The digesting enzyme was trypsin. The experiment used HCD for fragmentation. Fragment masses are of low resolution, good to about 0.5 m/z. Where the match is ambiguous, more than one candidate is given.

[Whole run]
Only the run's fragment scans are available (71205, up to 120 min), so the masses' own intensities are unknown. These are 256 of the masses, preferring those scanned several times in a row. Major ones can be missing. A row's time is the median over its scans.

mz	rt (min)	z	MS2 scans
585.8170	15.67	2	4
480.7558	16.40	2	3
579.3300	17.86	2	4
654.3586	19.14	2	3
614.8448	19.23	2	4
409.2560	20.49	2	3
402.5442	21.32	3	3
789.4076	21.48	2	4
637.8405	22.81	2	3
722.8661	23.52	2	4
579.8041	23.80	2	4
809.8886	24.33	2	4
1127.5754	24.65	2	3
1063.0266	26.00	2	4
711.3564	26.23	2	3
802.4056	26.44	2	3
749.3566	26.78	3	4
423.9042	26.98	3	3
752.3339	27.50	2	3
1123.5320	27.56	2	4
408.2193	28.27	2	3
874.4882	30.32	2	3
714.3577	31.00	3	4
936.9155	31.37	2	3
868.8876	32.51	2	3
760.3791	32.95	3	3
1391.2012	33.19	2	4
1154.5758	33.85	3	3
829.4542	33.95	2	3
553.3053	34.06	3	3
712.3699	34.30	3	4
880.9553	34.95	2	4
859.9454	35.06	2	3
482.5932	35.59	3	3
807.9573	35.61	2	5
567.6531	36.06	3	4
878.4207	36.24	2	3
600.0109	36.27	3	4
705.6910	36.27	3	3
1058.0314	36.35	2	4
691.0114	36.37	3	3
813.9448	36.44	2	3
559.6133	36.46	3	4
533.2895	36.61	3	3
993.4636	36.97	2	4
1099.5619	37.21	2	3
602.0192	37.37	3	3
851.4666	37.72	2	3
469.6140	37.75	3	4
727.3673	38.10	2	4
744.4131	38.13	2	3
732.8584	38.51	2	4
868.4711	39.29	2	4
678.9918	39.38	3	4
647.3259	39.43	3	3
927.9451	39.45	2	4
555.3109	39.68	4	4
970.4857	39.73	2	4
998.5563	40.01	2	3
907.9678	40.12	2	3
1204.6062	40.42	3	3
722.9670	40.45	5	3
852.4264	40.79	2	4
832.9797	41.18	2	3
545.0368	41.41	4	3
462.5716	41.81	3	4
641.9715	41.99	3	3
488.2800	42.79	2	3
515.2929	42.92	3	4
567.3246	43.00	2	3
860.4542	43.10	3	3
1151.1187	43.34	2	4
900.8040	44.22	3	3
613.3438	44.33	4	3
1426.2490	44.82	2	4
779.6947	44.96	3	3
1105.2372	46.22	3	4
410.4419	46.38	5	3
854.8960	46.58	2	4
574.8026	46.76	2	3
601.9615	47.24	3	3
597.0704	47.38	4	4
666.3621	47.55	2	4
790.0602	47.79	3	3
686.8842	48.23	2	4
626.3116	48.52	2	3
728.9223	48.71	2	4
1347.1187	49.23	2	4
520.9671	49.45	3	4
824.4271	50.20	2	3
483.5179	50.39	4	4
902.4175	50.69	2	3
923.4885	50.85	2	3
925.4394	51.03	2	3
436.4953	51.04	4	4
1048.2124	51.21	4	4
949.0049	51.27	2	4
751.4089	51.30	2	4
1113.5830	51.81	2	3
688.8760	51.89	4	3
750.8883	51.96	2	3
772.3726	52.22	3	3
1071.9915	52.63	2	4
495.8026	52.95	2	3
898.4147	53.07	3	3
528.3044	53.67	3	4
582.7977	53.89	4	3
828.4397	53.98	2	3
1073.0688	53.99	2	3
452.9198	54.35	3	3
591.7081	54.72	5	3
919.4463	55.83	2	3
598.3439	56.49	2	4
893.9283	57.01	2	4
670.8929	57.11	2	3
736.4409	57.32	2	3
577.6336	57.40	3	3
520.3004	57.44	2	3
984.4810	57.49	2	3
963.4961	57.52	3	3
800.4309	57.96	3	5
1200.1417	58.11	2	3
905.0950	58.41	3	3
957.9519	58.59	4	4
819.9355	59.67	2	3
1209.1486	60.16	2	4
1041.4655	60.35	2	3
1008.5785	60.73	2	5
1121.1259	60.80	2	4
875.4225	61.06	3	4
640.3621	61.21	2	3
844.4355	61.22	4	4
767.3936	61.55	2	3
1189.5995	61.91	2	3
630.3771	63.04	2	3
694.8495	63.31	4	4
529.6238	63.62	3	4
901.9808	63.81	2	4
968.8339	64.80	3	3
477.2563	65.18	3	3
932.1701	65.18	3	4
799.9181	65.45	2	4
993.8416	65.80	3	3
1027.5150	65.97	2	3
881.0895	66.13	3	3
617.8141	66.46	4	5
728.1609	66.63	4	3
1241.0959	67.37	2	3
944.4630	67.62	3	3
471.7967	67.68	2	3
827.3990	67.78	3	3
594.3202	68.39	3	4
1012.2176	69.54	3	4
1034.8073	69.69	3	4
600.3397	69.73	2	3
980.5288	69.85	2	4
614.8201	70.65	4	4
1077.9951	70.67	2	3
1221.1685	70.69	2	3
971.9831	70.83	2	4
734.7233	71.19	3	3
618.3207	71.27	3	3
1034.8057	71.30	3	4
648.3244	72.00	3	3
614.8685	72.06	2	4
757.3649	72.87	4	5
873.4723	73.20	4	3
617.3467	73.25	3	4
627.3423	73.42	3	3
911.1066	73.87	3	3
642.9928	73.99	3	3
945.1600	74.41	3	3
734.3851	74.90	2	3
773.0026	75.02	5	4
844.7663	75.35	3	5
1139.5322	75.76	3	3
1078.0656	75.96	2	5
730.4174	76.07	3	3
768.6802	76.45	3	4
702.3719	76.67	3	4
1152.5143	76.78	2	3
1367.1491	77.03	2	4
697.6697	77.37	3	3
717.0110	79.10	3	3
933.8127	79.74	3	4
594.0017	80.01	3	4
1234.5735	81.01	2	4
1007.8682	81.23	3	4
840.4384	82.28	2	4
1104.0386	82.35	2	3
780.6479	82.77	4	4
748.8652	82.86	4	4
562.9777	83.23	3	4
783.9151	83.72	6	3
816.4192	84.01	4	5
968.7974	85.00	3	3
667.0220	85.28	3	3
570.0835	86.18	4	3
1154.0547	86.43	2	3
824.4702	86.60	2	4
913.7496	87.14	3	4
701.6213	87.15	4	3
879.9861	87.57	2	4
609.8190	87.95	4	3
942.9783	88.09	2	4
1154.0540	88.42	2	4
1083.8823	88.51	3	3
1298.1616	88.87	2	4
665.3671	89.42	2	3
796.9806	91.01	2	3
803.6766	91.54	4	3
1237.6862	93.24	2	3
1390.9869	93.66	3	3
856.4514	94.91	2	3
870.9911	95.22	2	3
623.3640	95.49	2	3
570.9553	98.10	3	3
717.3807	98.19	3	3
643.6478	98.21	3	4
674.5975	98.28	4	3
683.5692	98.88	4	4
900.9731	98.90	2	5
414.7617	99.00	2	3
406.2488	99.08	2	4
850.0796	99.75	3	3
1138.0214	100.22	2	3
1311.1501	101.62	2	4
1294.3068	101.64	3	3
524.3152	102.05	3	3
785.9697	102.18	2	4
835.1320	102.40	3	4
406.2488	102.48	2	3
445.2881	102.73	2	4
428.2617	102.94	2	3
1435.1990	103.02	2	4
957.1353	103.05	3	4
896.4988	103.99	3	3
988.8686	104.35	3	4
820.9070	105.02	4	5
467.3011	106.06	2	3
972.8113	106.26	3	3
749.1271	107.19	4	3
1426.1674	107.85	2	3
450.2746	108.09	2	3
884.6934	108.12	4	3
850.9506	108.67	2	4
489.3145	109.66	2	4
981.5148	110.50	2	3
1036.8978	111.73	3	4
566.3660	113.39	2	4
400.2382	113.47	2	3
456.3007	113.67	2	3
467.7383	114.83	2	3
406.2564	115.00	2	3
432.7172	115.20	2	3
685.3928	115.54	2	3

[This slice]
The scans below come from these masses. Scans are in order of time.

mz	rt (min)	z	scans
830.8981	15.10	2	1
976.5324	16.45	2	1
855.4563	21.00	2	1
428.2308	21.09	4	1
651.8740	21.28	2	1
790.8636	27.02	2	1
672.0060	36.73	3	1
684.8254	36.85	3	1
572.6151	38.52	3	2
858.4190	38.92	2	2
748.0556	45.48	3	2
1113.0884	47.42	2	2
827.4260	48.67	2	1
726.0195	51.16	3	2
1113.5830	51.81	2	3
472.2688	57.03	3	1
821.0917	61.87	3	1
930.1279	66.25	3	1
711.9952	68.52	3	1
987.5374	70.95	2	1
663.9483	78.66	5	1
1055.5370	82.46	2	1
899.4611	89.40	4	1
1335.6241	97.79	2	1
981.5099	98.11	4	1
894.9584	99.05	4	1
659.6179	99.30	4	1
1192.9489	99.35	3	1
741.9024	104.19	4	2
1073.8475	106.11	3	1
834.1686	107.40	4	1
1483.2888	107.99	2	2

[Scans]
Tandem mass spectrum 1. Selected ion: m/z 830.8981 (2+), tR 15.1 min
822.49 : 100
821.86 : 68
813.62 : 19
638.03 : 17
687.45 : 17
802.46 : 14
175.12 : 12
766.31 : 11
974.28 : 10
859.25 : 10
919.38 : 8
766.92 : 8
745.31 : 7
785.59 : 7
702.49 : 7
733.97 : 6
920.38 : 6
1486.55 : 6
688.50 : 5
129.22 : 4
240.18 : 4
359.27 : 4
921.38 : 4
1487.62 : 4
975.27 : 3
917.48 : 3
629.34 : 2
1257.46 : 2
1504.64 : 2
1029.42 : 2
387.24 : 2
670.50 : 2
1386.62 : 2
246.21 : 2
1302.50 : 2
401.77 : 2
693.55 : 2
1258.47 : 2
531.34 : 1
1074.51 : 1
Explained peaks:
m/z 175.12: y1
m/z 240.18: b2-18
m/z 246.21: y2
m/z 387.24: b3
m/z 638.03: y11^2+
m/z 687.45: y6
m/z 688.50: y6 iso1
m/z 702.49: y12^2+
m/z 766.31: y13^2+
m/z 802.46: y7
m/z 821.86: parent-18^2+
m/z 859.25: b7
m/z 917.48: y8
m/z 974.28: b8
m/z 975.27: b8 iso1
m/z 1257.46: y11-17
m/z 1258.47: y11-17 iso1
m/z 1302.50: b11
m/z 1386.62: y12-17
m/z 1486.55: b13
m/z 1487.62: b13 iso1
Suggested sequence: EKENNEDDATRLAR
Estimated confidence: 0.99
Also possible: nothing close

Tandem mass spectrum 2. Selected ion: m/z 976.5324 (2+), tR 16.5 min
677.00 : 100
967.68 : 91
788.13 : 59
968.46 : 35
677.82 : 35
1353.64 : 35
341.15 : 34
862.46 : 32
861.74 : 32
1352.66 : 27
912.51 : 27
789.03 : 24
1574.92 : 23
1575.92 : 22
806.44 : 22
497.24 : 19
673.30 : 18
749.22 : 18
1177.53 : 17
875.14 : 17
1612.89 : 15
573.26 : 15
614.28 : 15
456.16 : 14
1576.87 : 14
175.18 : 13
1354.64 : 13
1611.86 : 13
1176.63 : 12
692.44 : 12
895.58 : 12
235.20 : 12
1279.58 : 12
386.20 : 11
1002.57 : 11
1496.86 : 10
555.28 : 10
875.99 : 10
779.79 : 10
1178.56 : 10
Explained peaks:
m/z 341.15: y3
m/z 386.20: b3
m/z 456.16: y4
m/z 555.28: y5
m/z 692.44: y6
m/z 749.22: y7
m/z 806.44: b15^2+
m/z 862.46: y8
m/z 875.14: b16^2+
m/z 967.68: parent-18^2+
m/z 1002.57: y10-18
m/z 1496.86: b14
m/z 1611.86: b15
m/z 1612.89: b15 iso1
Suggested sequence: RTKPHVNVGTIGHVDHGK
Estimated confidence: 0.90
Also possible: nothing close

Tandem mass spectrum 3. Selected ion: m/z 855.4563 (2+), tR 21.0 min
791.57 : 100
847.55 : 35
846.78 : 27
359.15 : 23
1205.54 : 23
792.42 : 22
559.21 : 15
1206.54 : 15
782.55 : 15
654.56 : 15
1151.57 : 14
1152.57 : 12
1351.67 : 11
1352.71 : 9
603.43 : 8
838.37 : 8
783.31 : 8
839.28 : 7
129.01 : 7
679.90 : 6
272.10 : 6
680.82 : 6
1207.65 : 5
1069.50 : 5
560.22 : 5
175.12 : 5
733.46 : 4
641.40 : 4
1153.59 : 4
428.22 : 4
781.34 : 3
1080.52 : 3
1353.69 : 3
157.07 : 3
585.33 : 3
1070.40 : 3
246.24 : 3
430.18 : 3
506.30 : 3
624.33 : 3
Explained peaks:
m/z 359.15: b3
m/z 430.18: b4
m/z 559.21: b5
m/z 560.22: b5 iso1
m/z 624.33: y5-17
m/z 641.40: y5
m/z 782.55: b13^2+
m/z 1069.50: b9
m/z 1070.40: b9 iso1
m/z 1151.57: y9
m/z 1152.57: y9 iso1
m/z 1351.67: y11
m/z 1352.71: y11 iso1
Suggested sequence: RSDAEPHYLPQLRK
Estimated confidence: 0.90
Also possible: nothing close

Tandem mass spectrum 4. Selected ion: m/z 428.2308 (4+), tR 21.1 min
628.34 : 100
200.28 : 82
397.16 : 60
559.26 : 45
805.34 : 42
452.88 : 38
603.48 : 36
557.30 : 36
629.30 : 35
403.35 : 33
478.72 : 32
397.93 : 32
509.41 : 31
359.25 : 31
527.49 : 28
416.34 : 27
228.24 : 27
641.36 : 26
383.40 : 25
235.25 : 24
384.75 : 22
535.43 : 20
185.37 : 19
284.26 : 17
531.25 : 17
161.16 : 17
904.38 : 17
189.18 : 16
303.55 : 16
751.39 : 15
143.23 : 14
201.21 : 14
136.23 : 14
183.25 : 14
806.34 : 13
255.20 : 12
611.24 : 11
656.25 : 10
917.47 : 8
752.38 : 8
The same neutral mass as scan 3, in a different charge state and at about the same time. Recurring here: that scan's b3, b5 and y5.
Explained peaks:
m/z 136.23: imm. Y
m/z 359.25: b3
m/z 384.75: y9^3+
m/z 397.16: b7^2+
m/z 416.34: y3
m/z 478.72: b8^2+
m/z 531.25: a5
m/z 535.43: b9^2+
m/z 559.26: b5
m/z 641.36: y5
m/z 656.25: b6
m/z 917.47: y7
Suggested sequence: RSDAEPHYLPQLRK
Estimated confidence: 0.99
Also possible: nothing close

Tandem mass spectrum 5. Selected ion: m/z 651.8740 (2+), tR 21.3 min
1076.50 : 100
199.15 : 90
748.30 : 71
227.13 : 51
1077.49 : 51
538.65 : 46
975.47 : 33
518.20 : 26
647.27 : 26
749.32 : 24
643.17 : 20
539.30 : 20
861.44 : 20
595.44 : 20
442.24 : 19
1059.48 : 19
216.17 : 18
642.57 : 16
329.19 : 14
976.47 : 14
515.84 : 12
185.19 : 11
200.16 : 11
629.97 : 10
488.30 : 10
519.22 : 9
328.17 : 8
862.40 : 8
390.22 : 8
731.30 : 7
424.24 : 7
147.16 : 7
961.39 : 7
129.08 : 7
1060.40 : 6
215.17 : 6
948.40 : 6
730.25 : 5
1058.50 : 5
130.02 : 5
Explained peaks:
m/z 129.08: y1-18
m/z 147.16: y1
m/z 199.15: a2
m/z 227.13: b2
m/z 328.17: b3
m/z 390.22: y3
m/z 424.24: b4-18
m/z 442.24: b4
m/z 488.30: y9^2+
m/z 518.20: y5
m/z 519.22: y5 iso1
m/z 538.65: y10^2+
m/z 595.44: y11^2+
m/z 642.57: parent-18^2+
m/z 647.27: y6
m/z 730.25: y7-18
m/z 731.30: y7-17
m/z 748.30: y7
m/z 749.32: y7 iso1
m/z 861.44: y8
m/z 862.40: y8 iso1
m/z 975.47: y9
m/z 976.47: y9 iso1
m/z 1058.50: y10-18
m/z 1059.48: y10-17
m/z 1060.40: y10-17 iso1
m/z 1076.50: y10
m/z 1077.49: y10 iso1
Suggested sequence: IITNLTEGASRK
Estimated confidence: 0.99
Also possible: nothing close

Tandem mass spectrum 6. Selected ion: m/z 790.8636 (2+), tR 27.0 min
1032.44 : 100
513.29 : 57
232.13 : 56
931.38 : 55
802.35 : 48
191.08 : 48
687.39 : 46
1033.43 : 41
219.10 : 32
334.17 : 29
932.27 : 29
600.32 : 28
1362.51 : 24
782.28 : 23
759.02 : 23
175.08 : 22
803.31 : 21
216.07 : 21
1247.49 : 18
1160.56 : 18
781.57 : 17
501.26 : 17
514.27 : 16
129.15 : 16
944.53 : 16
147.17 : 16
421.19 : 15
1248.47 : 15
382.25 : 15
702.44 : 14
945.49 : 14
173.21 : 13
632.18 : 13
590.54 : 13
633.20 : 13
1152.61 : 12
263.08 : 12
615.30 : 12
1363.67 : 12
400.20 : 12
Explained peaks:
m/z 175.08: y1
m/z 191.08: a2
m/z 219.10: b2
m/z 232.13: y2
m/z 334.17: b3
m/z 421.19: b4
m/z 513.29: y5
m/z 514.27: y5 iso1
m/z 600.32: y6
m/z 615.30: y12-18^2+
m/z 632.18: b6-18
m/z 687.39: y7
m/z 802.35: y8
m/z 803.31: y8 iso1
m/z 931.38: y9
m/z 932.27: y9 iso1
m/z 1032.44: y10
m/z 1033.43: y10 iso1
m/z 1160.56: y11
m/z 1247.49: y12
m/z 1248.47: y12 iso1
m/z 1362.51: y13
m/z 1363.67: y13 iso1
Suggested sequence: AFDSQTEDSSPAIGR
Estimated confidence: 0.99
Also possible: nothing close

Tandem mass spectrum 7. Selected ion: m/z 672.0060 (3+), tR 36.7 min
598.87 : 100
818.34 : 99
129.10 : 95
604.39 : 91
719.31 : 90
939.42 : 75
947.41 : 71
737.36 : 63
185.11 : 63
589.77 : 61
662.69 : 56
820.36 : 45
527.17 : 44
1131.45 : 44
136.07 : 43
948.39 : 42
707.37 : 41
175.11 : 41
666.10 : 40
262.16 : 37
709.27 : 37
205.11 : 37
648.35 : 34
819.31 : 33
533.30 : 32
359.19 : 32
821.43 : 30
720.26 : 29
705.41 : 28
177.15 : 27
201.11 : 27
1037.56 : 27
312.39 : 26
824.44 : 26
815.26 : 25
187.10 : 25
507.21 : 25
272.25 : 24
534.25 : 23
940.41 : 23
Explained peaks:
m/z 175.11: y1
m/z 312.39: b6^2+
m/z 359.19: b3
m/z 527.17: b5
m/z 533.30: y4
m/z 589.77: b11-18^2+
m/z 598.87: b11^2+
m/z 604.39: y5
m/z 648.35: b12^2+
m/z 666.10: parent-18^3+
m/z 719.31: y6
m/z 720.26: y6 iso1
m/z 737.36: b7
m/z 818.34: y7
m/z 819.31: y7 iso1
m/z 824.44: b8
m/z 939.42: b9
m/z 940.41: b9 iso1
m/z 947.41: y8
m/z 948.39: y8 iso1
Suggested sequence: SDRPAPISDKEVDAIMNR
Estimated confidence: 0.99
Also possible: nothing close

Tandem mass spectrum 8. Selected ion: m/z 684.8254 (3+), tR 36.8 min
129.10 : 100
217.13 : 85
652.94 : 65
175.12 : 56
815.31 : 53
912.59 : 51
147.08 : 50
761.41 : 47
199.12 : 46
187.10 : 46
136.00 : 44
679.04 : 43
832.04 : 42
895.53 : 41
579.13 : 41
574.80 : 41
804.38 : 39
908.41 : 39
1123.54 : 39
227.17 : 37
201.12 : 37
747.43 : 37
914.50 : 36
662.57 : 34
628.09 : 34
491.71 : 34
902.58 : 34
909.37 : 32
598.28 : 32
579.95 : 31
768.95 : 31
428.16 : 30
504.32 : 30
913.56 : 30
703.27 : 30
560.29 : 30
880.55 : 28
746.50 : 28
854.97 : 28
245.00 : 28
Explained peaks: none made
Suggested sequence: none found

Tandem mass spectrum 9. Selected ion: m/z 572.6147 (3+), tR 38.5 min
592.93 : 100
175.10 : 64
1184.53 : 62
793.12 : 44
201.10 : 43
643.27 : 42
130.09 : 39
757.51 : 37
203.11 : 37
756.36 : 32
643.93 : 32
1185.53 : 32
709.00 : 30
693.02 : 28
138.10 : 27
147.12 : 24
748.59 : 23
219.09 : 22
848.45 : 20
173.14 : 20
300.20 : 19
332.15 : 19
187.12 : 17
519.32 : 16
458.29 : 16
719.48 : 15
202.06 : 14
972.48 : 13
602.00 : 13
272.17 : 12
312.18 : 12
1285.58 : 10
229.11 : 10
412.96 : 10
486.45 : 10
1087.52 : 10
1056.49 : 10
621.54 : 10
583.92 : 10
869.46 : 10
Explained peaks:
m/z 130.09: y1-17
m/z 147.12: y1
m/z 175.10: a2
m/z 203.11: b2
m/z 332.15: b3
m/z 583.92: y9-18^2+
m/z 592.93: y9^2+
m/z 643.27: y10^2+
m/z 693.02: y11^2+
m/z 748.59: y12-18^2+
m/z 757.51: y12^2+
m/z 793.12: y13^2+
m/z 972.48: y7
m/z 1087.52: y8
m/z 1184.53: y9
m/z 1185.53: y9 iso1
m/z 1285.58: y10
Suggested sequence: MAEVTPDTIRYYEK
Estimated confidence: 0.99
Also possible: nothing close

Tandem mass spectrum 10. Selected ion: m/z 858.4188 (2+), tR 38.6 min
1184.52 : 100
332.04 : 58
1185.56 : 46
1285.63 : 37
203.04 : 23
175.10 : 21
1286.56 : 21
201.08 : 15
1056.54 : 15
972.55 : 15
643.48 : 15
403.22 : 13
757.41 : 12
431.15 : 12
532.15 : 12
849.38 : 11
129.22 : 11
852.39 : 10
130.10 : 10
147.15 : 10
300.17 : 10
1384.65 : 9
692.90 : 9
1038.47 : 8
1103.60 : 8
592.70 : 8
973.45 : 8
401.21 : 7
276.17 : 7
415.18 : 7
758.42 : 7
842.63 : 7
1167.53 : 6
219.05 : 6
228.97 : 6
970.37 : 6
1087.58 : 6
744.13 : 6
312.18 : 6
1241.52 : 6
The same neutral mass as scan 9, at another charge and at about the same time. The peaks in common include that scan's y7, y8, y9, y9^2+, y10, y10^2+, y11^2+ and y12^2+.
Explained peaks:
m/z 147.15: y1
m/z 175.10: a2
m/z 203.04: b2
m/z 276.17: y2
m/z 332.04: b3
m/z 403.22: a4
m/z 431.15: b4
m/z 532.15: b5
m/z 592.70: y9^2+
m/z 643.48: y10^2+
m/z 692.90: y11^2+
m/z 744.13: b7
m/z 757.41: y12^2+
m/z 849.38: parent-18^2+
m/z 972.55: y7
m/z 973.45: y7 iso1
m/z 1087.58: y8
m/z 1167.53: y9-17
m/z 1184.52: y9
m/z 1185.56: y9 iso1
m/z 1285.63: y10
m/z 1286.56: y10 iso1
m/z 1384.65: y11
Suggested sequence: MAEVTPDTIRYYEK
Estimated confidence: 0.99
Also possible: nothing close

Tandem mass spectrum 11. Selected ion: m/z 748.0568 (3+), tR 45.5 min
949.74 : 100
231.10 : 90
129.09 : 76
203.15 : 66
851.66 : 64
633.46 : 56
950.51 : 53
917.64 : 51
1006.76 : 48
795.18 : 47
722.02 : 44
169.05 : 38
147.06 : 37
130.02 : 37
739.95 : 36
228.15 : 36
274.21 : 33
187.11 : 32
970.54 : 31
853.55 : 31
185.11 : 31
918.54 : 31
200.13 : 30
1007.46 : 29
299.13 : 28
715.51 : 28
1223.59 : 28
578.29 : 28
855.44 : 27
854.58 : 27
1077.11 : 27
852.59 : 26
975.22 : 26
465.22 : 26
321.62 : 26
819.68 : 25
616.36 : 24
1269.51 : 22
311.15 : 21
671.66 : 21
Explained peaks:
m/z 129.09: y1-18
m/z 147.06: y1
m/z 203.15: a2
m/z 228.15: y2-18
m/z 231.10: b2
m/z 633.46: y18^3+
m/z 671.66: y19^3+
m/z 795.18: y15^2+
m/z 851.66: y16^2+
m/z 949.74: y18^2+
m/z 1006.76: y19^2+
Suggested sequence: TENPVIM(+15.99)GLSSQN(+0.98)GQLRGPVK
Estimated confidence: 0.70
Also possible: TENPVIM(+15.99)GLSSQ(+0.98)NGQLRGPVK, probability 0.10; TENPVIM(+15.99)GLSSQNGQ(+0.98)LRGPVK, probability 0.05

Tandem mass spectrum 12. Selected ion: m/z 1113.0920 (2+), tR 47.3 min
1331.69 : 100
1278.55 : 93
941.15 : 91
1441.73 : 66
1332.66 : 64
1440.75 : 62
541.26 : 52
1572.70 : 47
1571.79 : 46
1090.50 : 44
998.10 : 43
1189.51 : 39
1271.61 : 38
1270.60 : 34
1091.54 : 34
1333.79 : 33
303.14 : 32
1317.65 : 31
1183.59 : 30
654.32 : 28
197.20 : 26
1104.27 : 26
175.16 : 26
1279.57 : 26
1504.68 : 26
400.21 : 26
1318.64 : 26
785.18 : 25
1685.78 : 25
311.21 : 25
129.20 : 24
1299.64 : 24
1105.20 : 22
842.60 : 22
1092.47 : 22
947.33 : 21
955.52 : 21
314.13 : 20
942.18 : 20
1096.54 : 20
Explained peaks:
m/z 129.20: y1-18
m/z 400.21: y4
m/z 541.26: b5
m/z 654.32: b6
m/z 785.18: b7
m/z 941.15: y18^2+
m/z 955.52: b9
m/z 998.10: y19^2+
m/z 1096.54: y10
m/z 1104.27: parent-18^2+
m/z 1183.59: y11
m/z 1270.60: y12
m/z 1440.75: y14
m/z 1441.73: y14 iso1
m/z 1571.79: y15
m/z 1572.70: y15 iso1
Suggested sequence: TENPVIMGLSSQNGQLRGPVK
Estimated confidence: 0.99
Also possible: nothing close

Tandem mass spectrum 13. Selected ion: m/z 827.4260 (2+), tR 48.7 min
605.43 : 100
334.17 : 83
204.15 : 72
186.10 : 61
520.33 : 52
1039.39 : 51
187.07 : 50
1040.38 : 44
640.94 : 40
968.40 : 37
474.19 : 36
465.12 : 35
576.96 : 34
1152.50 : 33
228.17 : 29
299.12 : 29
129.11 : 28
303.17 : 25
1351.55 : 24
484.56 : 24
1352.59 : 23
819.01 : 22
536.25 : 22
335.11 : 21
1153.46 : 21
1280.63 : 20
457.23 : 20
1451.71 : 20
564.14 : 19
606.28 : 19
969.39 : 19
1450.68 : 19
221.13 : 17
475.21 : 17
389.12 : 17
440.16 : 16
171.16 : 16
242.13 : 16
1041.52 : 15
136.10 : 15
Explained peaks:
m/z 186.10: y2-18
m/z 204.15: y2
m/z 303.17: y3
m/z 440.16: b4-17
m/z 457.23: b4
m/z 520.33: b10^2+
m/z 536.25: b5-18
m/z 576.96: b11^2+
m/z 605.43: b12^2+
m/z 640.94: b13^2+
m/z 968.40: b9
m/z 969.39: b9 iso1
m/z 1039.39: b10
m/z 1152.50: b11
m/z 1153.46: b11 iso1
m/z 1280.63: b13
m/z 1351.55: b14
m/z 1352.59: b14 iso1
m/z 1450.68: b15
m/z 1451.71: b15 iso1
Suggested sequence: KDVNPDEAVAIGAAVQG
Estimated confidence: 0.99
Also possible: nothing close

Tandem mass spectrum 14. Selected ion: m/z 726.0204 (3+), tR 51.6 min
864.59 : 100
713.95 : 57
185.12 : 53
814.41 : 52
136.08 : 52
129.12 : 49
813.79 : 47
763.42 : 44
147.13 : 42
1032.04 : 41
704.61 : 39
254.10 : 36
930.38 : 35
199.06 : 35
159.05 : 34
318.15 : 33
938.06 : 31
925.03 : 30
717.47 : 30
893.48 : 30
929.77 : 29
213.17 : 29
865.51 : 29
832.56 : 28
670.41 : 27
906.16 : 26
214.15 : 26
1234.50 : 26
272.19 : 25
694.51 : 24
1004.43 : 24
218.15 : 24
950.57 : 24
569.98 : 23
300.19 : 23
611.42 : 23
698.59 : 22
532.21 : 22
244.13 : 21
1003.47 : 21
Explained peaks:
m/z 129.12: y1-18
m/z 136.08: imm. Y
m/z 147.13: y1
m/z 218.15: y2
m/z 300.19: b3-18
m/z 318.15: b3
m/z 532.21: b5-18
m/z 670.41: y12^2+
m/z 713.95: y13^2+
m/z 763.42: y14^2+
m/z 814.41: y15^2+
m/z 864.59: y16^2+
m/z 930.38: y17^2+
m/z 1003.47: y18^2+
m/z 1032.04: y19^2+
Suggested sequence: LGM(+15.99)MTTVSGVEMSRDLAYAK
Estimated confidence: 0.95
Also possible: nothing close

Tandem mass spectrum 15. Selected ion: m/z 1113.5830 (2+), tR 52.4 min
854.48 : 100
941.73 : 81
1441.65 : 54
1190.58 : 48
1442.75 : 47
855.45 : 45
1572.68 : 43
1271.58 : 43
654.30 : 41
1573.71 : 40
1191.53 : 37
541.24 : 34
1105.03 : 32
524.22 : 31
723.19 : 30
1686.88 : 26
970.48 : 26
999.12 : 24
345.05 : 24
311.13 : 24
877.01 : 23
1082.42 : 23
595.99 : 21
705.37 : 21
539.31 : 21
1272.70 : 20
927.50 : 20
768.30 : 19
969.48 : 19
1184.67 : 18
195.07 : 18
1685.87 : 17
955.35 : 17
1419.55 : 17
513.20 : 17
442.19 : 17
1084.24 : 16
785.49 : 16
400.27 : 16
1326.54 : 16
Relative to scan 12, the neutral mass is about 0.98 Da heavier. Shared peaks include scan 12's b5, b6, b7, b9 and y4.
Explained peaks:
m/z 345.05: b3
m/z 400.27: y4
m/z 442.19: b4
m/z 513.20: a5
m/z 524.22: b5-17
m/z 539.31: y5-17
m/z 541.24: b5
m/z 654.30: b6
m/z 768.30: b7-17
m/z 785.49: b7
m/z 854.48: y8
m/z 855.45: y8 iso1
m/z 927.50: a9
m/z 941.73: y18^2+
m/z 955.35: b9
m/z 969.48: y9
m/z 1184.67: y11
m/z 1271.58: y12
m/z 1272.70: y12 iso1
m/z 1441.65: y14
m/z 1442.75: y14 iso1
m/z 1572.68: y15
m/z 1573.71: y15 iso1
m/z 1685.87: y16
Suggested sequence: TENPVIMGLSSQN(+0.98)GQLRGPVK
Estimated confidence: 0.95
Also possible: nothing close

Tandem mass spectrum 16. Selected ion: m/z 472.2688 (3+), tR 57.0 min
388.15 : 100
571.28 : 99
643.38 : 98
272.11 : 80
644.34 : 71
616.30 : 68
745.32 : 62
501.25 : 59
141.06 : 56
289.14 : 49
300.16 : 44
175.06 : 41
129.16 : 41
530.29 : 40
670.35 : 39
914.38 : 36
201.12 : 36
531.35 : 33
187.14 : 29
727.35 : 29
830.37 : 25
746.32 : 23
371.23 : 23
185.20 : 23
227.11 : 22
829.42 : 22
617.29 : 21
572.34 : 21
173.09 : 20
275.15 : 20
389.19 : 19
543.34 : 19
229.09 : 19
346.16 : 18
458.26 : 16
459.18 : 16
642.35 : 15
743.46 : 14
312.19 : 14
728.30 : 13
Explained peaks:
m/z 175.06: y1
m/z 272.11: y2-17
m/z 289.14: y2
m/z 371.23: b3
m/z 388.15: y3
m/z 389.19: y3 iso1
m/z 458.26: b4
m/z 501.25: y4
m/z 571.28: b5
m/z 572.34: b5 iso1
m/z 616.30: y5
m/z 617.29: y5 iso1
m/z 670.35: b6
m/z 727.35: y6-18
m/z 728.30: y6-18 iso1
m/z 745.32: y6
m/z 746.32: y6 iso1
m/z 914.38: b8
Suggested sequence: KLESLVEDLVNR
Estimated confidence: 0.99
Also possible: nothing close

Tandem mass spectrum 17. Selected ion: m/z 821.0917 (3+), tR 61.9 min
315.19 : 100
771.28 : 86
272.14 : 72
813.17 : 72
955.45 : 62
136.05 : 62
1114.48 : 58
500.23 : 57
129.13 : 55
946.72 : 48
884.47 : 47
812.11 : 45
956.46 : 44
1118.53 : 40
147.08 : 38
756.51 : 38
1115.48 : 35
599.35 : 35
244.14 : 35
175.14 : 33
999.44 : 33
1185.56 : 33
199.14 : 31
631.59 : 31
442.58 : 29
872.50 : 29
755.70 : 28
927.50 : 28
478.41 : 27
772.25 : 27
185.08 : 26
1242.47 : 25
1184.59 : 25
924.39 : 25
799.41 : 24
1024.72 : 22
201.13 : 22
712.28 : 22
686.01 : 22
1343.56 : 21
Explained peaks:
m/z 129.13: y1-18
m/z 136.05: imm. Y
m/z 147.08: y1
m/z 201.13: y2-17
m/z 244.14: a2
m/z 272.14: b2
m/z 315.19: y3
m/z 442.58: b8^2+
m/z 478.41: b9^2+
m/z 500.23: y5
m/z 599.35: y6
m/z 712.28: y7
m/z 771.28: b7
m/z 772.25: b7 iso1
m/z 884.47: b8
m/z 924.39: y9-18
m/z 927.50: a9
m/z 955.45: b9
m/z 956.46: b9 iso1
m/z 999.44: y10
m/z 1114.48: y11
m/z 1115.48: y11 iso1
m/z 1118.53: b10
m/z 1242.47: y12
m/z 1343.56: y13
Suggested sequence: DRTTPSIIAYTQDGETLVGQPAK
Estimated confidence: 0.99
Also possible: nothing close

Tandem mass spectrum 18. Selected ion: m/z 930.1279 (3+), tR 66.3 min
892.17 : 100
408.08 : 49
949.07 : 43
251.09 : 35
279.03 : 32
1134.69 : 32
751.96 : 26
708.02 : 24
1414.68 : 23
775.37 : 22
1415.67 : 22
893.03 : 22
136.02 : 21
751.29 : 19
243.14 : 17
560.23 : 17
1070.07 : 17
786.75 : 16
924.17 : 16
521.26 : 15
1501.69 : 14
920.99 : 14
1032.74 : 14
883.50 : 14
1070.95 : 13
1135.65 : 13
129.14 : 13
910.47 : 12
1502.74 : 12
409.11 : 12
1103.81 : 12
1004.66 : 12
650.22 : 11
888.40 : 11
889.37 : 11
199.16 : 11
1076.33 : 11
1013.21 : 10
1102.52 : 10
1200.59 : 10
Explained peaks:
m/z 136.02: imm. Y
m/z 251.09: a2
m/z 279.03: b2
m/z 408.08: b3
m/z 409.11: b3 iso1
m/z 521.26: b4
m/z 560.23: y4
m/z 650.22: b5
m/z 708.02: y13^2+
m/z 751.29: y14^2+
m/z 775.37: y7
m/z 786.75: b14^2+ or y15^2+
m/z 888.40: y8
m/z 924.17: parent-18^3+
m/z 949.07: y18^2+
m/z 1013.21: y19^2+
m/z 1070.07: y20^2+
m/z 1102.52: y10
m/z 1134.69: y21^2+
m/z 1414.68: y13
m/z 1415.67: y13 iso1
m/z 1501.69: y14
m/z 1502.74: y14 iso1
Suggested sequence: DYEIENQNPLASPTNTLLGSAKEQR
Estimated confidence: 0.99
Also possible: nothing close

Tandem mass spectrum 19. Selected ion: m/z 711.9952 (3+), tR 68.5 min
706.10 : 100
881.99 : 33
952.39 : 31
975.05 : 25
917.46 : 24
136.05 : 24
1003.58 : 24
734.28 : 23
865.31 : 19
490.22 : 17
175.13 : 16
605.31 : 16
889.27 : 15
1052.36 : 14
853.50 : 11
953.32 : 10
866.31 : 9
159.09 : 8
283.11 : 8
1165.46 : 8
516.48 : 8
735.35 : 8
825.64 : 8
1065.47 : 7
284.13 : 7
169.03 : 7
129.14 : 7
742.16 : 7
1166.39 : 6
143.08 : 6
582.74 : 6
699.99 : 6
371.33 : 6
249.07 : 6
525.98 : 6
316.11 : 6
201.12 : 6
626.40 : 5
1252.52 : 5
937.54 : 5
Explained peaks:
m/z 136.05: imm. Y
m/z 169.03: b2-17
m/z 175.13: y1
m/z 283.11: b3-18
m/z 490.22: y4
m/z 605.31: y5
m/z 626.40: b12-18^2+
m/z 706.10: parent-18^3+
m/z 734.28: y6
m/z 735.35: y6 iso1
m/z 853.50: y14^2+
m/z 865.31: y7
m/z 866.31: y7 iso1
m/z 881.99: y15^2+
m/z 917.46: y16^2+
m/z 952.39: y8
m/z 953.32: y8 iso1
m/z 975.05: y17^2+
m/z 1003.58: y18^2+
m/z 1065.47: y9
m/z 1165.46: b11-17
m/z 1166.39: b11-17 iso1
m/z 1252.52: b12-17
Suggested sequence: QGDAGSSRFYLSMEDALMR
Estimated confidence: 0.99
Also possible: nothing close

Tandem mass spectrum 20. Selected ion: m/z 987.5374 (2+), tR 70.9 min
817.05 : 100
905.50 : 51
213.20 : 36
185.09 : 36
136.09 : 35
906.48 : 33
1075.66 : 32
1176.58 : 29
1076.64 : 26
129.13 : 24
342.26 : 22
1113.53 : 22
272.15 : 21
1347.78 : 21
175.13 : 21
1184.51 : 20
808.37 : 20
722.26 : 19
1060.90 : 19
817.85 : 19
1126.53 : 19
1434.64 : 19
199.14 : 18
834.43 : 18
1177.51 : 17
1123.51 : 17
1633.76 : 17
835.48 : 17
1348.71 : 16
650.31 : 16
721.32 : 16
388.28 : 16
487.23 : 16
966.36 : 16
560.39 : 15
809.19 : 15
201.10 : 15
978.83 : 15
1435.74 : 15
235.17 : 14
Explained peaks:
m/z 136.09: imm. Y
m/z 175.13: y1
m/z 185.09: a2
m/z 213.20: b2
m/z 342.26: b3
m/z 388.28: y4
m/z 487.23: y5
m/z 650.31: y6
m/z 721.32: y7
m/z 817.05: y17^2+
m/z 834.43: y8
m/z 905.50: y9
m/z 906.48: y9 iso1
m/z 978.83: parent-18^2+
m/z 1075.66: y11
m/z 1076.64: y11 iso1
m/z 1123.51: b12-17
m/z 1176.58: y12
m/z 1177.51: y12 iso1
m/z 1347.78: y14
m/z 1348.71: y14 iso1
m/z 1434.64: y15
m/z 1435.74: y15 iso1
Suggested sequence: LVEPTSGNTGIALAYVAAAR
Estimated confidence: 0.99
Also possible: nothing close

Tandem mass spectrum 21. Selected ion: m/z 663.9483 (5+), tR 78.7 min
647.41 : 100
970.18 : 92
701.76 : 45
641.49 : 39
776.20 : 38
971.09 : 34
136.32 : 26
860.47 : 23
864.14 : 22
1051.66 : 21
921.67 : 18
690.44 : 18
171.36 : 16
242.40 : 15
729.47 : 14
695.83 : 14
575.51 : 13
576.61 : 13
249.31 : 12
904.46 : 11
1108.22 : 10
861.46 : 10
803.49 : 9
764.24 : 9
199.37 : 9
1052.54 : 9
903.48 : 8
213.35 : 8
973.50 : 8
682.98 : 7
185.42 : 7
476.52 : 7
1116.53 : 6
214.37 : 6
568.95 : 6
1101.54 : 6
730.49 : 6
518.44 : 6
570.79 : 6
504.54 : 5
Explained peaks:
m/z 136.32: imm. Y
m/z 575.51: y5
m/z 647.41: y17^3+
m/z 690.44: y6
m/z 701.76: y18^3+
m/z 729.47: b7
m/z 730.49: b7 iso1
m/z 764.24: y13^2+
m/z 803.49: y7
m/z 860.47: b8
m/z 861.46: b8 iso1
m/z 864.14: y15^2+
m/z 904.46: y8
m/z 921.67: y16^2+
m/z 970.18: y17^2+
m/z 973.50: b9
m/z 1051.66: y18^2+
m/z 1101.54: b10
m/z 1108.22: y19^2+
Suggested sequence: VVSKDSLMLQLYPDAELRESHTIDVLMGR
Estimated confidence: 0.99
Also possible: nothing close

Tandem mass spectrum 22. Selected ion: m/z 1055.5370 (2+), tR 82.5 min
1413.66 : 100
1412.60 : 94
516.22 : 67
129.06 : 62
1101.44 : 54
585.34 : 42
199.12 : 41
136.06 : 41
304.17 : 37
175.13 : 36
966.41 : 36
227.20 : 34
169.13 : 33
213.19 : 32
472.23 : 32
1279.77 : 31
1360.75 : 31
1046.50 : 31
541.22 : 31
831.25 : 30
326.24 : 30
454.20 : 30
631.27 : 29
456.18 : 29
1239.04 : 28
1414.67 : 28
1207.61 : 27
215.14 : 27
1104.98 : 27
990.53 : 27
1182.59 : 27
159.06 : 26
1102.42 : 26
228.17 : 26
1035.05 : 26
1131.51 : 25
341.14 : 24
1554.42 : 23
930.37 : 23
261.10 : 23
Explained peaks:
m/z 175.13: y1
m/z 199.12: a2
m/z 227.20: b2
m/z 304.17: y2
m/z 341.14: b4
m/z 456.18: b5
m/z 516.22: y4
m/z 631.27: y5
m/z 831.25: y7
m/z 930.37: y8
m/z 1046.50: parent-18^2+
m/z 1101.44: y10
m/z 1102.42: y10 iso1
m/z 1279.77: b13
m/z 1412.60: y13
m/z 1413.66: y13 iso1
Suggested sequence: ILGGDLEPTLGNVSLDPN(+0.98)ER
Estimated confidence: 0.98
Also possible: nothing close

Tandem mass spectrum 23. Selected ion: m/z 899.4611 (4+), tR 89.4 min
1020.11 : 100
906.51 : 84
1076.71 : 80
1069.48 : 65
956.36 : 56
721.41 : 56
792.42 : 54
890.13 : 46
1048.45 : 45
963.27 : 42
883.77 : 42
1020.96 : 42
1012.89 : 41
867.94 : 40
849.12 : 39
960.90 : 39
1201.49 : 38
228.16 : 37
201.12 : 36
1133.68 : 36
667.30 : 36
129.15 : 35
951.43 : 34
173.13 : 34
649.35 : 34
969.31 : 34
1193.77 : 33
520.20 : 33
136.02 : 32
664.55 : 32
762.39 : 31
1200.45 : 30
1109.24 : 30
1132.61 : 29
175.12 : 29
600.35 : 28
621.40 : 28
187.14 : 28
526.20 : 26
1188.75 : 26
Explained peaks:
m/z 129.15: y1-18
m/z 173.13: a2
m/z 201.12: b2
m/z 526.20: b10-18^2+
m/z 721.41: y6
m/z 849.12: y15^2+
m/z 906.51: y16^2+
m/z 951.43: y8
m/z 956.36: b9
m/z 963.27: y17^2+
m/z 1020.11: y18^2+
m/z 1069.48: b10
m/z 1076.71: y19^2+
m/z 1188.75: y21-17^2+
m/z 1200.45: b11
Suggested sequence: SLIAGHM(+15.99)TEIMQLLNLDLADDSLMETPHRIAK isolated at M+2
Estimated confidence: 0.85
Also possible: other, probability 0.15

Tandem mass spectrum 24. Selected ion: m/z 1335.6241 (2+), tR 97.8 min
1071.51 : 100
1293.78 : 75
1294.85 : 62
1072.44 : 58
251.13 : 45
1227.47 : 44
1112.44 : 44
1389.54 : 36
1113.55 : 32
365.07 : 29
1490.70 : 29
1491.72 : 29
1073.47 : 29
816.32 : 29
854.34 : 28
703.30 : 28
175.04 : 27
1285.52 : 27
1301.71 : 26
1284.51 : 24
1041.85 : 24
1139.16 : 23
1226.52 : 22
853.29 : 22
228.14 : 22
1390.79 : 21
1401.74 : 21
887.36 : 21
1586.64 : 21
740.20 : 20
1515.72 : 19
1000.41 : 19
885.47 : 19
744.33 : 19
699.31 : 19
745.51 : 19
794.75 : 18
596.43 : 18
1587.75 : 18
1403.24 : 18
Explained peaks:
m/z 365.07: b3-17
m/z 699.31: b6-18
m/z 703.30: y6
m/z 816.32: y7
m/z 887.36: y8
m/z 1112.44: y10
m/z 1113.55: y10 iso1
m/z 1226.52: y11
m/z 1389.54: y12
m/z 1490.70: y13
m/z 1491.72: y13 iso1
m/z 1586.64: y14-17
m/z 1587.75: y14-17 iso1
Suggested sequence: FFSYGDAMFITYNPQAINERVGE isolated at M+1
Estimated confidence: 0.90
Also possible: nothing close

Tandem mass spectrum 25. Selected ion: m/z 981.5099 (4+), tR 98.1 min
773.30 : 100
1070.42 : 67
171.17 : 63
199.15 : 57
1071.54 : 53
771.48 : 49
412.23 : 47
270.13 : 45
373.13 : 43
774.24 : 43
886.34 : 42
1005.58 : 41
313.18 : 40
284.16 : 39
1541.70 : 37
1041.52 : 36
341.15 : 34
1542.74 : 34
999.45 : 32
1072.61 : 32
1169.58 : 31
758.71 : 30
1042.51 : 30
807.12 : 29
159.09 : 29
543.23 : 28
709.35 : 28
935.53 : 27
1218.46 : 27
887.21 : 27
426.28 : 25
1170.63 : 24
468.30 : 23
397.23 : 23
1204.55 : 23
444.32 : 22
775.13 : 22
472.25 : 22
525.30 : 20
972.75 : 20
Explained peaks:
m/z 159.09: imm. W
m/z 171.17: a2
m/z 199.15: b2
m/z 270.13: b3
m/z 284.16: y2
m/z 313.18: a4
m/z 341.15: b4
m/z 397.23: y3-18
m/z 412.23: b5
m/z 525.30: b6
m/z 758.71: b14^2+
m/z 771.48: y13^2+
m/z 773.30: y6
m/z 774.24: y6 iso1
m/z 807.12: y14^2+
m/z 886.34: y7
m/z 887.21: y7 iso1
m/z 999.45: y8
m/z 1041.52: b10-18
m/z 1070.42: y9
m/z 1071.54: y9 iso1
m/z 1169.58: y10
m/z 1170.63: y10 iso1
m/z 1204.55: y21^2+
m/z 1541.70: y13
m/z 1542.74: y13 iso1
Suggested sequence: VVAAAIEQNYDERGIVWPDAIAPFQVAILPM(+15.99)NMHK
Estimated confidence: 0.50
Also possible: VVAAAIEQNYDERGIVWPDAIAPFQVAILPMNM(+15.99)HK, probability 0.35

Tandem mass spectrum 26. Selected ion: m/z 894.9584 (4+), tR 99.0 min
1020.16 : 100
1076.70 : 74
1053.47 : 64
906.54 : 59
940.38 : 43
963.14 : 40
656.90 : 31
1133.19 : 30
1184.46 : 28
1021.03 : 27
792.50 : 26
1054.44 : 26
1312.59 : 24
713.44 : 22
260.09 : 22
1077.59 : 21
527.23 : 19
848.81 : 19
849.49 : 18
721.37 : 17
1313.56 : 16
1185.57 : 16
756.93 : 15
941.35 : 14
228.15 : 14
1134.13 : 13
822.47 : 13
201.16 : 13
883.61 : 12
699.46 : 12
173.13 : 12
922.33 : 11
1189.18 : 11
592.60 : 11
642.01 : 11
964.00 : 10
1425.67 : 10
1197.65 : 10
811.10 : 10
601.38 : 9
Explained peaks:
m/z 173.13: a2
m/z 201.16: b2
m/z 527.23: b10^2+
m/z 592.60: b11^2+
m/z 642.01: y11^2+
m/z 656.90: b12^2+
m/z 699.46: y12^2+
m/z 713.44: b13^2+
m/z 721.37: y6
m/z 756.93: y13^2+
m/z 792.50: y14^2+ or y21-18^3+
m/z 822.47: y7
m/z 848.81: y15^2+
m/z 883.61: b16^2+
m/z 906.54: y16^2+
m/z 922.33: b9-18
m/z 940.38: b9
m/z 941.35: b9 iso1
m/z 963.14: y17^2+
m/z 1020.16: y18^2+
m/z 1053.47: b10
m/z 1054.44: b10 iso1
m/z 1076.70: y19^2+
m/z 1133.19: y20^2+
m/z 1184.46: b11
m/z 1185.57: b11 iso1
m/z 1312.59: b12
m/z 1425.67: b13
Suggested sequence: SLIAGHMTEIMQLLNLDLADDSLMETPHRIAK
Estimated confidence: 0.99
Also possible: nothing close

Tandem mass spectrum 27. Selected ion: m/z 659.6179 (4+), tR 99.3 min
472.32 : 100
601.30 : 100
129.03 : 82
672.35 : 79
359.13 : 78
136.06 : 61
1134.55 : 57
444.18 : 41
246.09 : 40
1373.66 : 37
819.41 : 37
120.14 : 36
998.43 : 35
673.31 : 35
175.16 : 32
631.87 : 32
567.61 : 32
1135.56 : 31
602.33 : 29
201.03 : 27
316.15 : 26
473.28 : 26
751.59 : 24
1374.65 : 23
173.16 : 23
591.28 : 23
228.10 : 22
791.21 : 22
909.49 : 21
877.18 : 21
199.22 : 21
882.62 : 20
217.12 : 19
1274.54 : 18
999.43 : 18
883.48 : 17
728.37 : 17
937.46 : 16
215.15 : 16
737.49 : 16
Explained peaks:
m/z 120.14: imm. F
m/z 136.06: imm. Y
m/z 175.16: y1
m/z 228.10: b2
m/z 246.09: y2
m/z 359.13: y3
m/z 472.32: y4
m/z 473.28: y4 iso1
m/z 601.30: y5
m/z 602.33: y5 iso1
m/z 631.87: y11^2+
m/z 672.35: y6
m/z 673.31: y6 iso1
m/z 751.59: b14^2+
m/z 819.41: y7
m/z 877.18: y15^2+
m/z 909.49: b17^2+
m/z 998.43: b10 or y18^2+
m/z 1134.55: y10
m/z 1135.56: y10 iso1
m/z 1274.54: b12
m/z 1373.66: b13
m/z 1374.65: b13 iso1
Suggested sequence: VKGLELGADDYLVKPFAFAELLAR
Estimated confidence: 0.99
Also possible: nothing close

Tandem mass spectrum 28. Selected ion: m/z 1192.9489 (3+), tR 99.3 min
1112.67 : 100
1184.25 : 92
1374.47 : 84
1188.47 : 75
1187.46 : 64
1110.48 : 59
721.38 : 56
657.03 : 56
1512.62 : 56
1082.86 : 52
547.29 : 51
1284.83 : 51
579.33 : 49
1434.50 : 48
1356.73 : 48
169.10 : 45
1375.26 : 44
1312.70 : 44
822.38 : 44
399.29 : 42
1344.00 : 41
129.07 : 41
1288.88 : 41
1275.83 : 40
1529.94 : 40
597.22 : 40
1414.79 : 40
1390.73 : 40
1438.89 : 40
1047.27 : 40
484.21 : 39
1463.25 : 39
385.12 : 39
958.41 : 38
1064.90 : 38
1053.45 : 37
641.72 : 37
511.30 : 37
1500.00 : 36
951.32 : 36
The same neutral mass as scan 26, at another charge and at about the same time. The peaks in common include that scan's b10, b12, b12^2+, y6 and y7.
Explained peaks:
m/z 129.07: y1-18
m/z 385.12: b4
m/z 579.33: b6
m/z 657.03: b12^2+
m/z 721.38: y6
m/z 822.38: y7
m/z 951.32: y8
m/z 1053.45: b10
m/z 1064.90: y28^3+
m/z 1312.70: b12
m/z 1434.50: y25^2+
m/z 1500.00: y26^2+
m/z 1512.62: y13
Suggested sequence: SLIAGHMTEIMQLLNLDLADDSLMETPHRIAK
Estimated confidence: 0.90
Also possible: nothing close

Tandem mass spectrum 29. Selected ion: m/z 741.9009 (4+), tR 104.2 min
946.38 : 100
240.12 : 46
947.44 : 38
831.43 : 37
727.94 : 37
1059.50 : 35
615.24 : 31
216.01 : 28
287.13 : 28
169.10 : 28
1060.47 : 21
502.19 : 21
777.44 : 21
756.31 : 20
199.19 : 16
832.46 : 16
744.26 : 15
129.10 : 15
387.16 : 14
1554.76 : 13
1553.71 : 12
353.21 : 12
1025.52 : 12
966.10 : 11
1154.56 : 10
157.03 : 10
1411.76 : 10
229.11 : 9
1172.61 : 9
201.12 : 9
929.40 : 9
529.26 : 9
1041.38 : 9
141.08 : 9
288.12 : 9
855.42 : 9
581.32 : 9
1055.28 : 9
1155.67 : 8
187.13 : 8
Explained peaks:
m/z 157.03: y1-18
m/z 216.01: b2
m/z 287.13: b3
m/z 288.12: y2
m/z 387.16: y3
m/z 502.19: y4
m/z 529.26: b5
m/z 615.24: y5
m/z 727.94: b14^2+
m/z 744.26: y6
m/z 756.31: y14^2+ or y21^3+
m/z 777.44: b15^2+
m/z 831.43: y7
m/z 832.46: y7 iso1
m/z 929.40: y8-17
m/z 946.38: y8
m/z 947.44: y8 iso1
m/z 1041.38: y9-18
m/z 1059.50: y9
m/z 1060.47: y9 iso1
m/z 1154.56: y10-18
m/z 1155.67: y10-18 iso1
m/z 1172.61: y10
m/z 1411.76: y13
m/z 1553.71: b15
m/z 1554.76: b15 iso1
Suggested sequence: SQAIEGLVKANDIDVPAALIDSEIDVLR
Estimated confidence: 0.99
Also possible: nothing close

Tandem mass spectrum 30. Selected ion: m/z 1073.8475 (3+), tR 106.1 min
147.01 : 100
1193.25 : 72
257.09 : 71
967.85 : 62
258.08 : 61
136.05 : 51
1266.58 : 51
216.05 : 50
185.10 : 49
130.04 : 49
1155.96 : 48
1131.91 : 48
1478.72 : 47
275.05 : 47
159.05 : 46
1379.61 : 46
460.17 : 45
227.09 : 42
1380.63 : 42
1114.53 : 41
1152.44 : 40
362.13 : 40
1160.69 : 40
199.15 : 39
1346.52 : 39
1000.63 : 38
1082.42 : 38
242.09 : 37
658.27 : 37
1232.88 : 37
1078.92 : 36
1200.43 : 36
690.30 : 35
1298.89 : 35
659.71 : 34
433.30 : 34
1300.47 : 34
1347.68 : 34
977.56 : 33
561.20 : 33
Explained peaks:
m/z 147.01: y1
m/z 159.05: imm. W
m/z 185.10: b2
m/z 242.09: b3
m/z 257.09: y2-18
m/z 275.05: y2
m/z 362.13: y3
m/z 433.30: y4
m/z 561.20: y5
m/z 690.30: b14^2+
m/z 1078.92: b20^2+
m/z 1266.58: b13
m/z 1379.61: b14
m/z 1380.63: b14 iso1
m/z 1478.72: b15
Suggested sequence: AIGAGELSPRDQALVTDM(+15.99)WENLFQQASQQ
Estimated confidence: 0.90
Also possible: nothing close

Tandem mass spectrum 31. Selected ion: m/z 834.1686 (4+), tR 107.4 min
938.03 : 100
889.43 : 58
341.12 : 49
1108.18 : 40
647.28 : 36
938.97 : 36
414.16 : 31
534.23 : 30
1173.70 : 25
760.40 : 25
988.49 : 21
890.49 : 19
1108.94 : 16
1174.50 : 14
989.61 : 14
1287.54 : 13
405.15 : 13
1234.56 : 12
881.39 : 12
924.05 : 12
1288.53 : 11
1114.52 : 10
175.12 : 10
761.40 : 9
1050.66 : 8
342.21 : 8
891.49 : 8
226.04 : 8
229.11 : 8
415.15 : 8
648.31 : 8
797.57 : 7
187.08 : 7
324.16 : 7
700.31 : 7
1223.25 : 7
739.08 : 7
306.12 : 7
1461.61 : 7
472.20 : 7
Explained peaks:
m/z 175.12: y1
m/z 306.12: y2
m/z 324.16: y5^2+
m/z 405.15: y3
m/z 414.16: b3
m/z 415.15: b3 iso1
m/z 534.23: y4
m/z 647.28: y5
m/z 648.31: y5 iso1
m/z 739.08: b19^3+
m/z 760.40: y6
m/z 761.40: y6 iso1
m/z 797.57: b13^2+
m/z 881.39: b8 or b15^2+
m/z 889.43: y7
m/z 890.49: y7 iso1
m/z 938.03: b16^2+
m/z 988.49: y8
m/z 989.61: y8 iso1
m/z 1050.66: b18^2+
m/z 1108.18: b19^2+
m/z 1173.70: b20^2+
m/z 1223.25: b21^2+
m/z 1234.56: y10
m/z 1287.54: b22^2+
Suggested sequence: LYHPISGIEMEWHAPIPQDMVELIEVMR
Estimated confidence: 0.99
Also possible: nothing close

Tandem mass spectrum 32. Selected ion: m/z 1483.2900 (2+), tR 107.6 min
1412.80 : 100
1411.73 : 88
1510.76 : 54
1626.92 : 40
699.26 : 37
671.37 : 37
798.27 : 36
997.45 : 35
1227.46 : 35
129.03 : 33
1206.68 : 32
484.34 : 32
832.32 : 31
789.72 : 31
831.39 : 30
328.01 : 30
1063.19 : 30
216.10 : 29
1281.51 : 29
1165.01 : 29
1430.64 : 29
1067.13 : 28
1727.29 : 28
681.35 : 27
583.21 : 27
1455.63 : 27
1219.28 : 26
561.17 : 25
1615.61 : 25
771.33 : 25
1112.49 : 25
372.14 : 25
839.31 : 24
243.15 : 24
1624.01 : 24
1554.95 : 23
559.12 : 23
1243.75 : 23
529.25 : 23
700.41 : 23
Compared with scan 29, this peptide measures about 0.99 Da heavier. The peaks in common include that scan's b2, b5, y7 and y13.
Explained peaks:
m/z 216.10: b2
m/z 372.14: a4
m/z 529.25: b5
m/z 671.37: a7
m/z 681.35: b7-18
m/z 699.26: b7
m/z 798.27: b8
m/z 831.39: y7
m/z 997.45: b10
m/z 1112.49: b11
m/z 1219.28: y23^2+
m/z 1227.46: b12
m/z 1243.75: y11
m/z 1411.73: y13
m/z 1430.64: y27-18^2+
m/z 1455.63: b14
m/z 1510.76: y14
Suggested sequence: SQAIEGLVKAN(+0.98)DIDVPAALIDSEIDVLR
Estimated confidence: 0.90
Also possible: nothing close

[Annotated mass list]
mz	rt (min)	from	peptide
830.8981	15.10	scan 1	EKENNEDDATRLAR
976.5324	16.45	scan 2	RTKPHVNVGTIGHVDHGK
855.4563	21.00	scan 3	RSDAEPHYLPQLRK
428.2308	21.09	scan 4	RSDAEPHYLPQLRK
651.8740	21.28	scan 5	IITNLTEGASRK
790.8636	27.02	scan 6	AFDSQTEDSSPAIGR
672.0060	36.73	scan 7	SDRPAPISDKEVDAIMNR
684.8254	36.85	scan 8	unknown
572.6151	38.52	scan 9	MAEVTPDTIRYYEK
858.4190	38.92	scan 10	MAEVTPDTIRYYEK
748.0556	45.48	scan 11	TENPVIM(+15.99)GLSSQN(+0.98)GQLRGPVK (site uncertain)
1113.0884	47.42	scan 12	TENPVIMGLSSQNGQLRGPVK
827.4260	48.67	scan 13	KDVNPDEAVAIGAAVQG
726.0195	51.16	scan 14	LGM(+15.99)MTTVSGVEMSRDLAYAK
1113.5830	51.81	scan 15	TENPVIMGLSSQN(+0.98)GQLRGPVK
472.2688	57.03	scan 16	KLESLVEDLVNR
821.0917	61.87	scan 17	DRTTPSIIAYTQDGETLVGQPAK
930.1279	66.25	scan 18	DYEIENQNPLASPTNTLLGSAKEQR
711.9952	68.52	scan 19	QGDAGSSRFYLSMEDALMR
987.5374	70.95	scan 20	LVEPTSGNTGIALAYVAAAR
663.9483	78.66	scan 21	VVSKDSLMLQLYPDAELRESHTIDVLMGR
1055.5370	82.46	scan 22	ILGGDLEPTLGNVSLDPN(+0.98)ER
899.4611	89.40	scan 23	SLIAGHM(+15.99)TEIMQLLNLDLADDSLMETPHRIAK isolated at M+2
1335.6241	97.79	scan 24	FFSYGDAMFITYNPQAINERVGE isolated at M+1
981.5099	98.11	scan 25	VVAAAIEQNYDERGIVWPDAIAPFQVAILPM(+15.99)NMHK (site uncertain)
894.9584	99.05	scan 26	SLIAGHMTEIMQLLNLDLADDSLMETPHRIAK
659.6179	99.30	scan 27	VKGLELGADDYLVKPFAFAELLAR
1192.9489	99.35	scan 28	SLIAGHMTEIMQLLNLDLADDSLMETPHRIAK
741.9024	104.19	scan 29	SQAIEGLVKANDIDVPAALIDSEIDVLR
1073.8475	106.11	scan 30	AIGAGELSPRDQALVTDM(+15.99)WENLFQQASQQ
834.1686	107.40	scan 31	LYHPISGIEMEWHAPIPQDMVELIEVMR
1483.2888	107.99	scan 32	SQAIEGLVKAN(+0.98)DIDVPAALIDSEIDVLR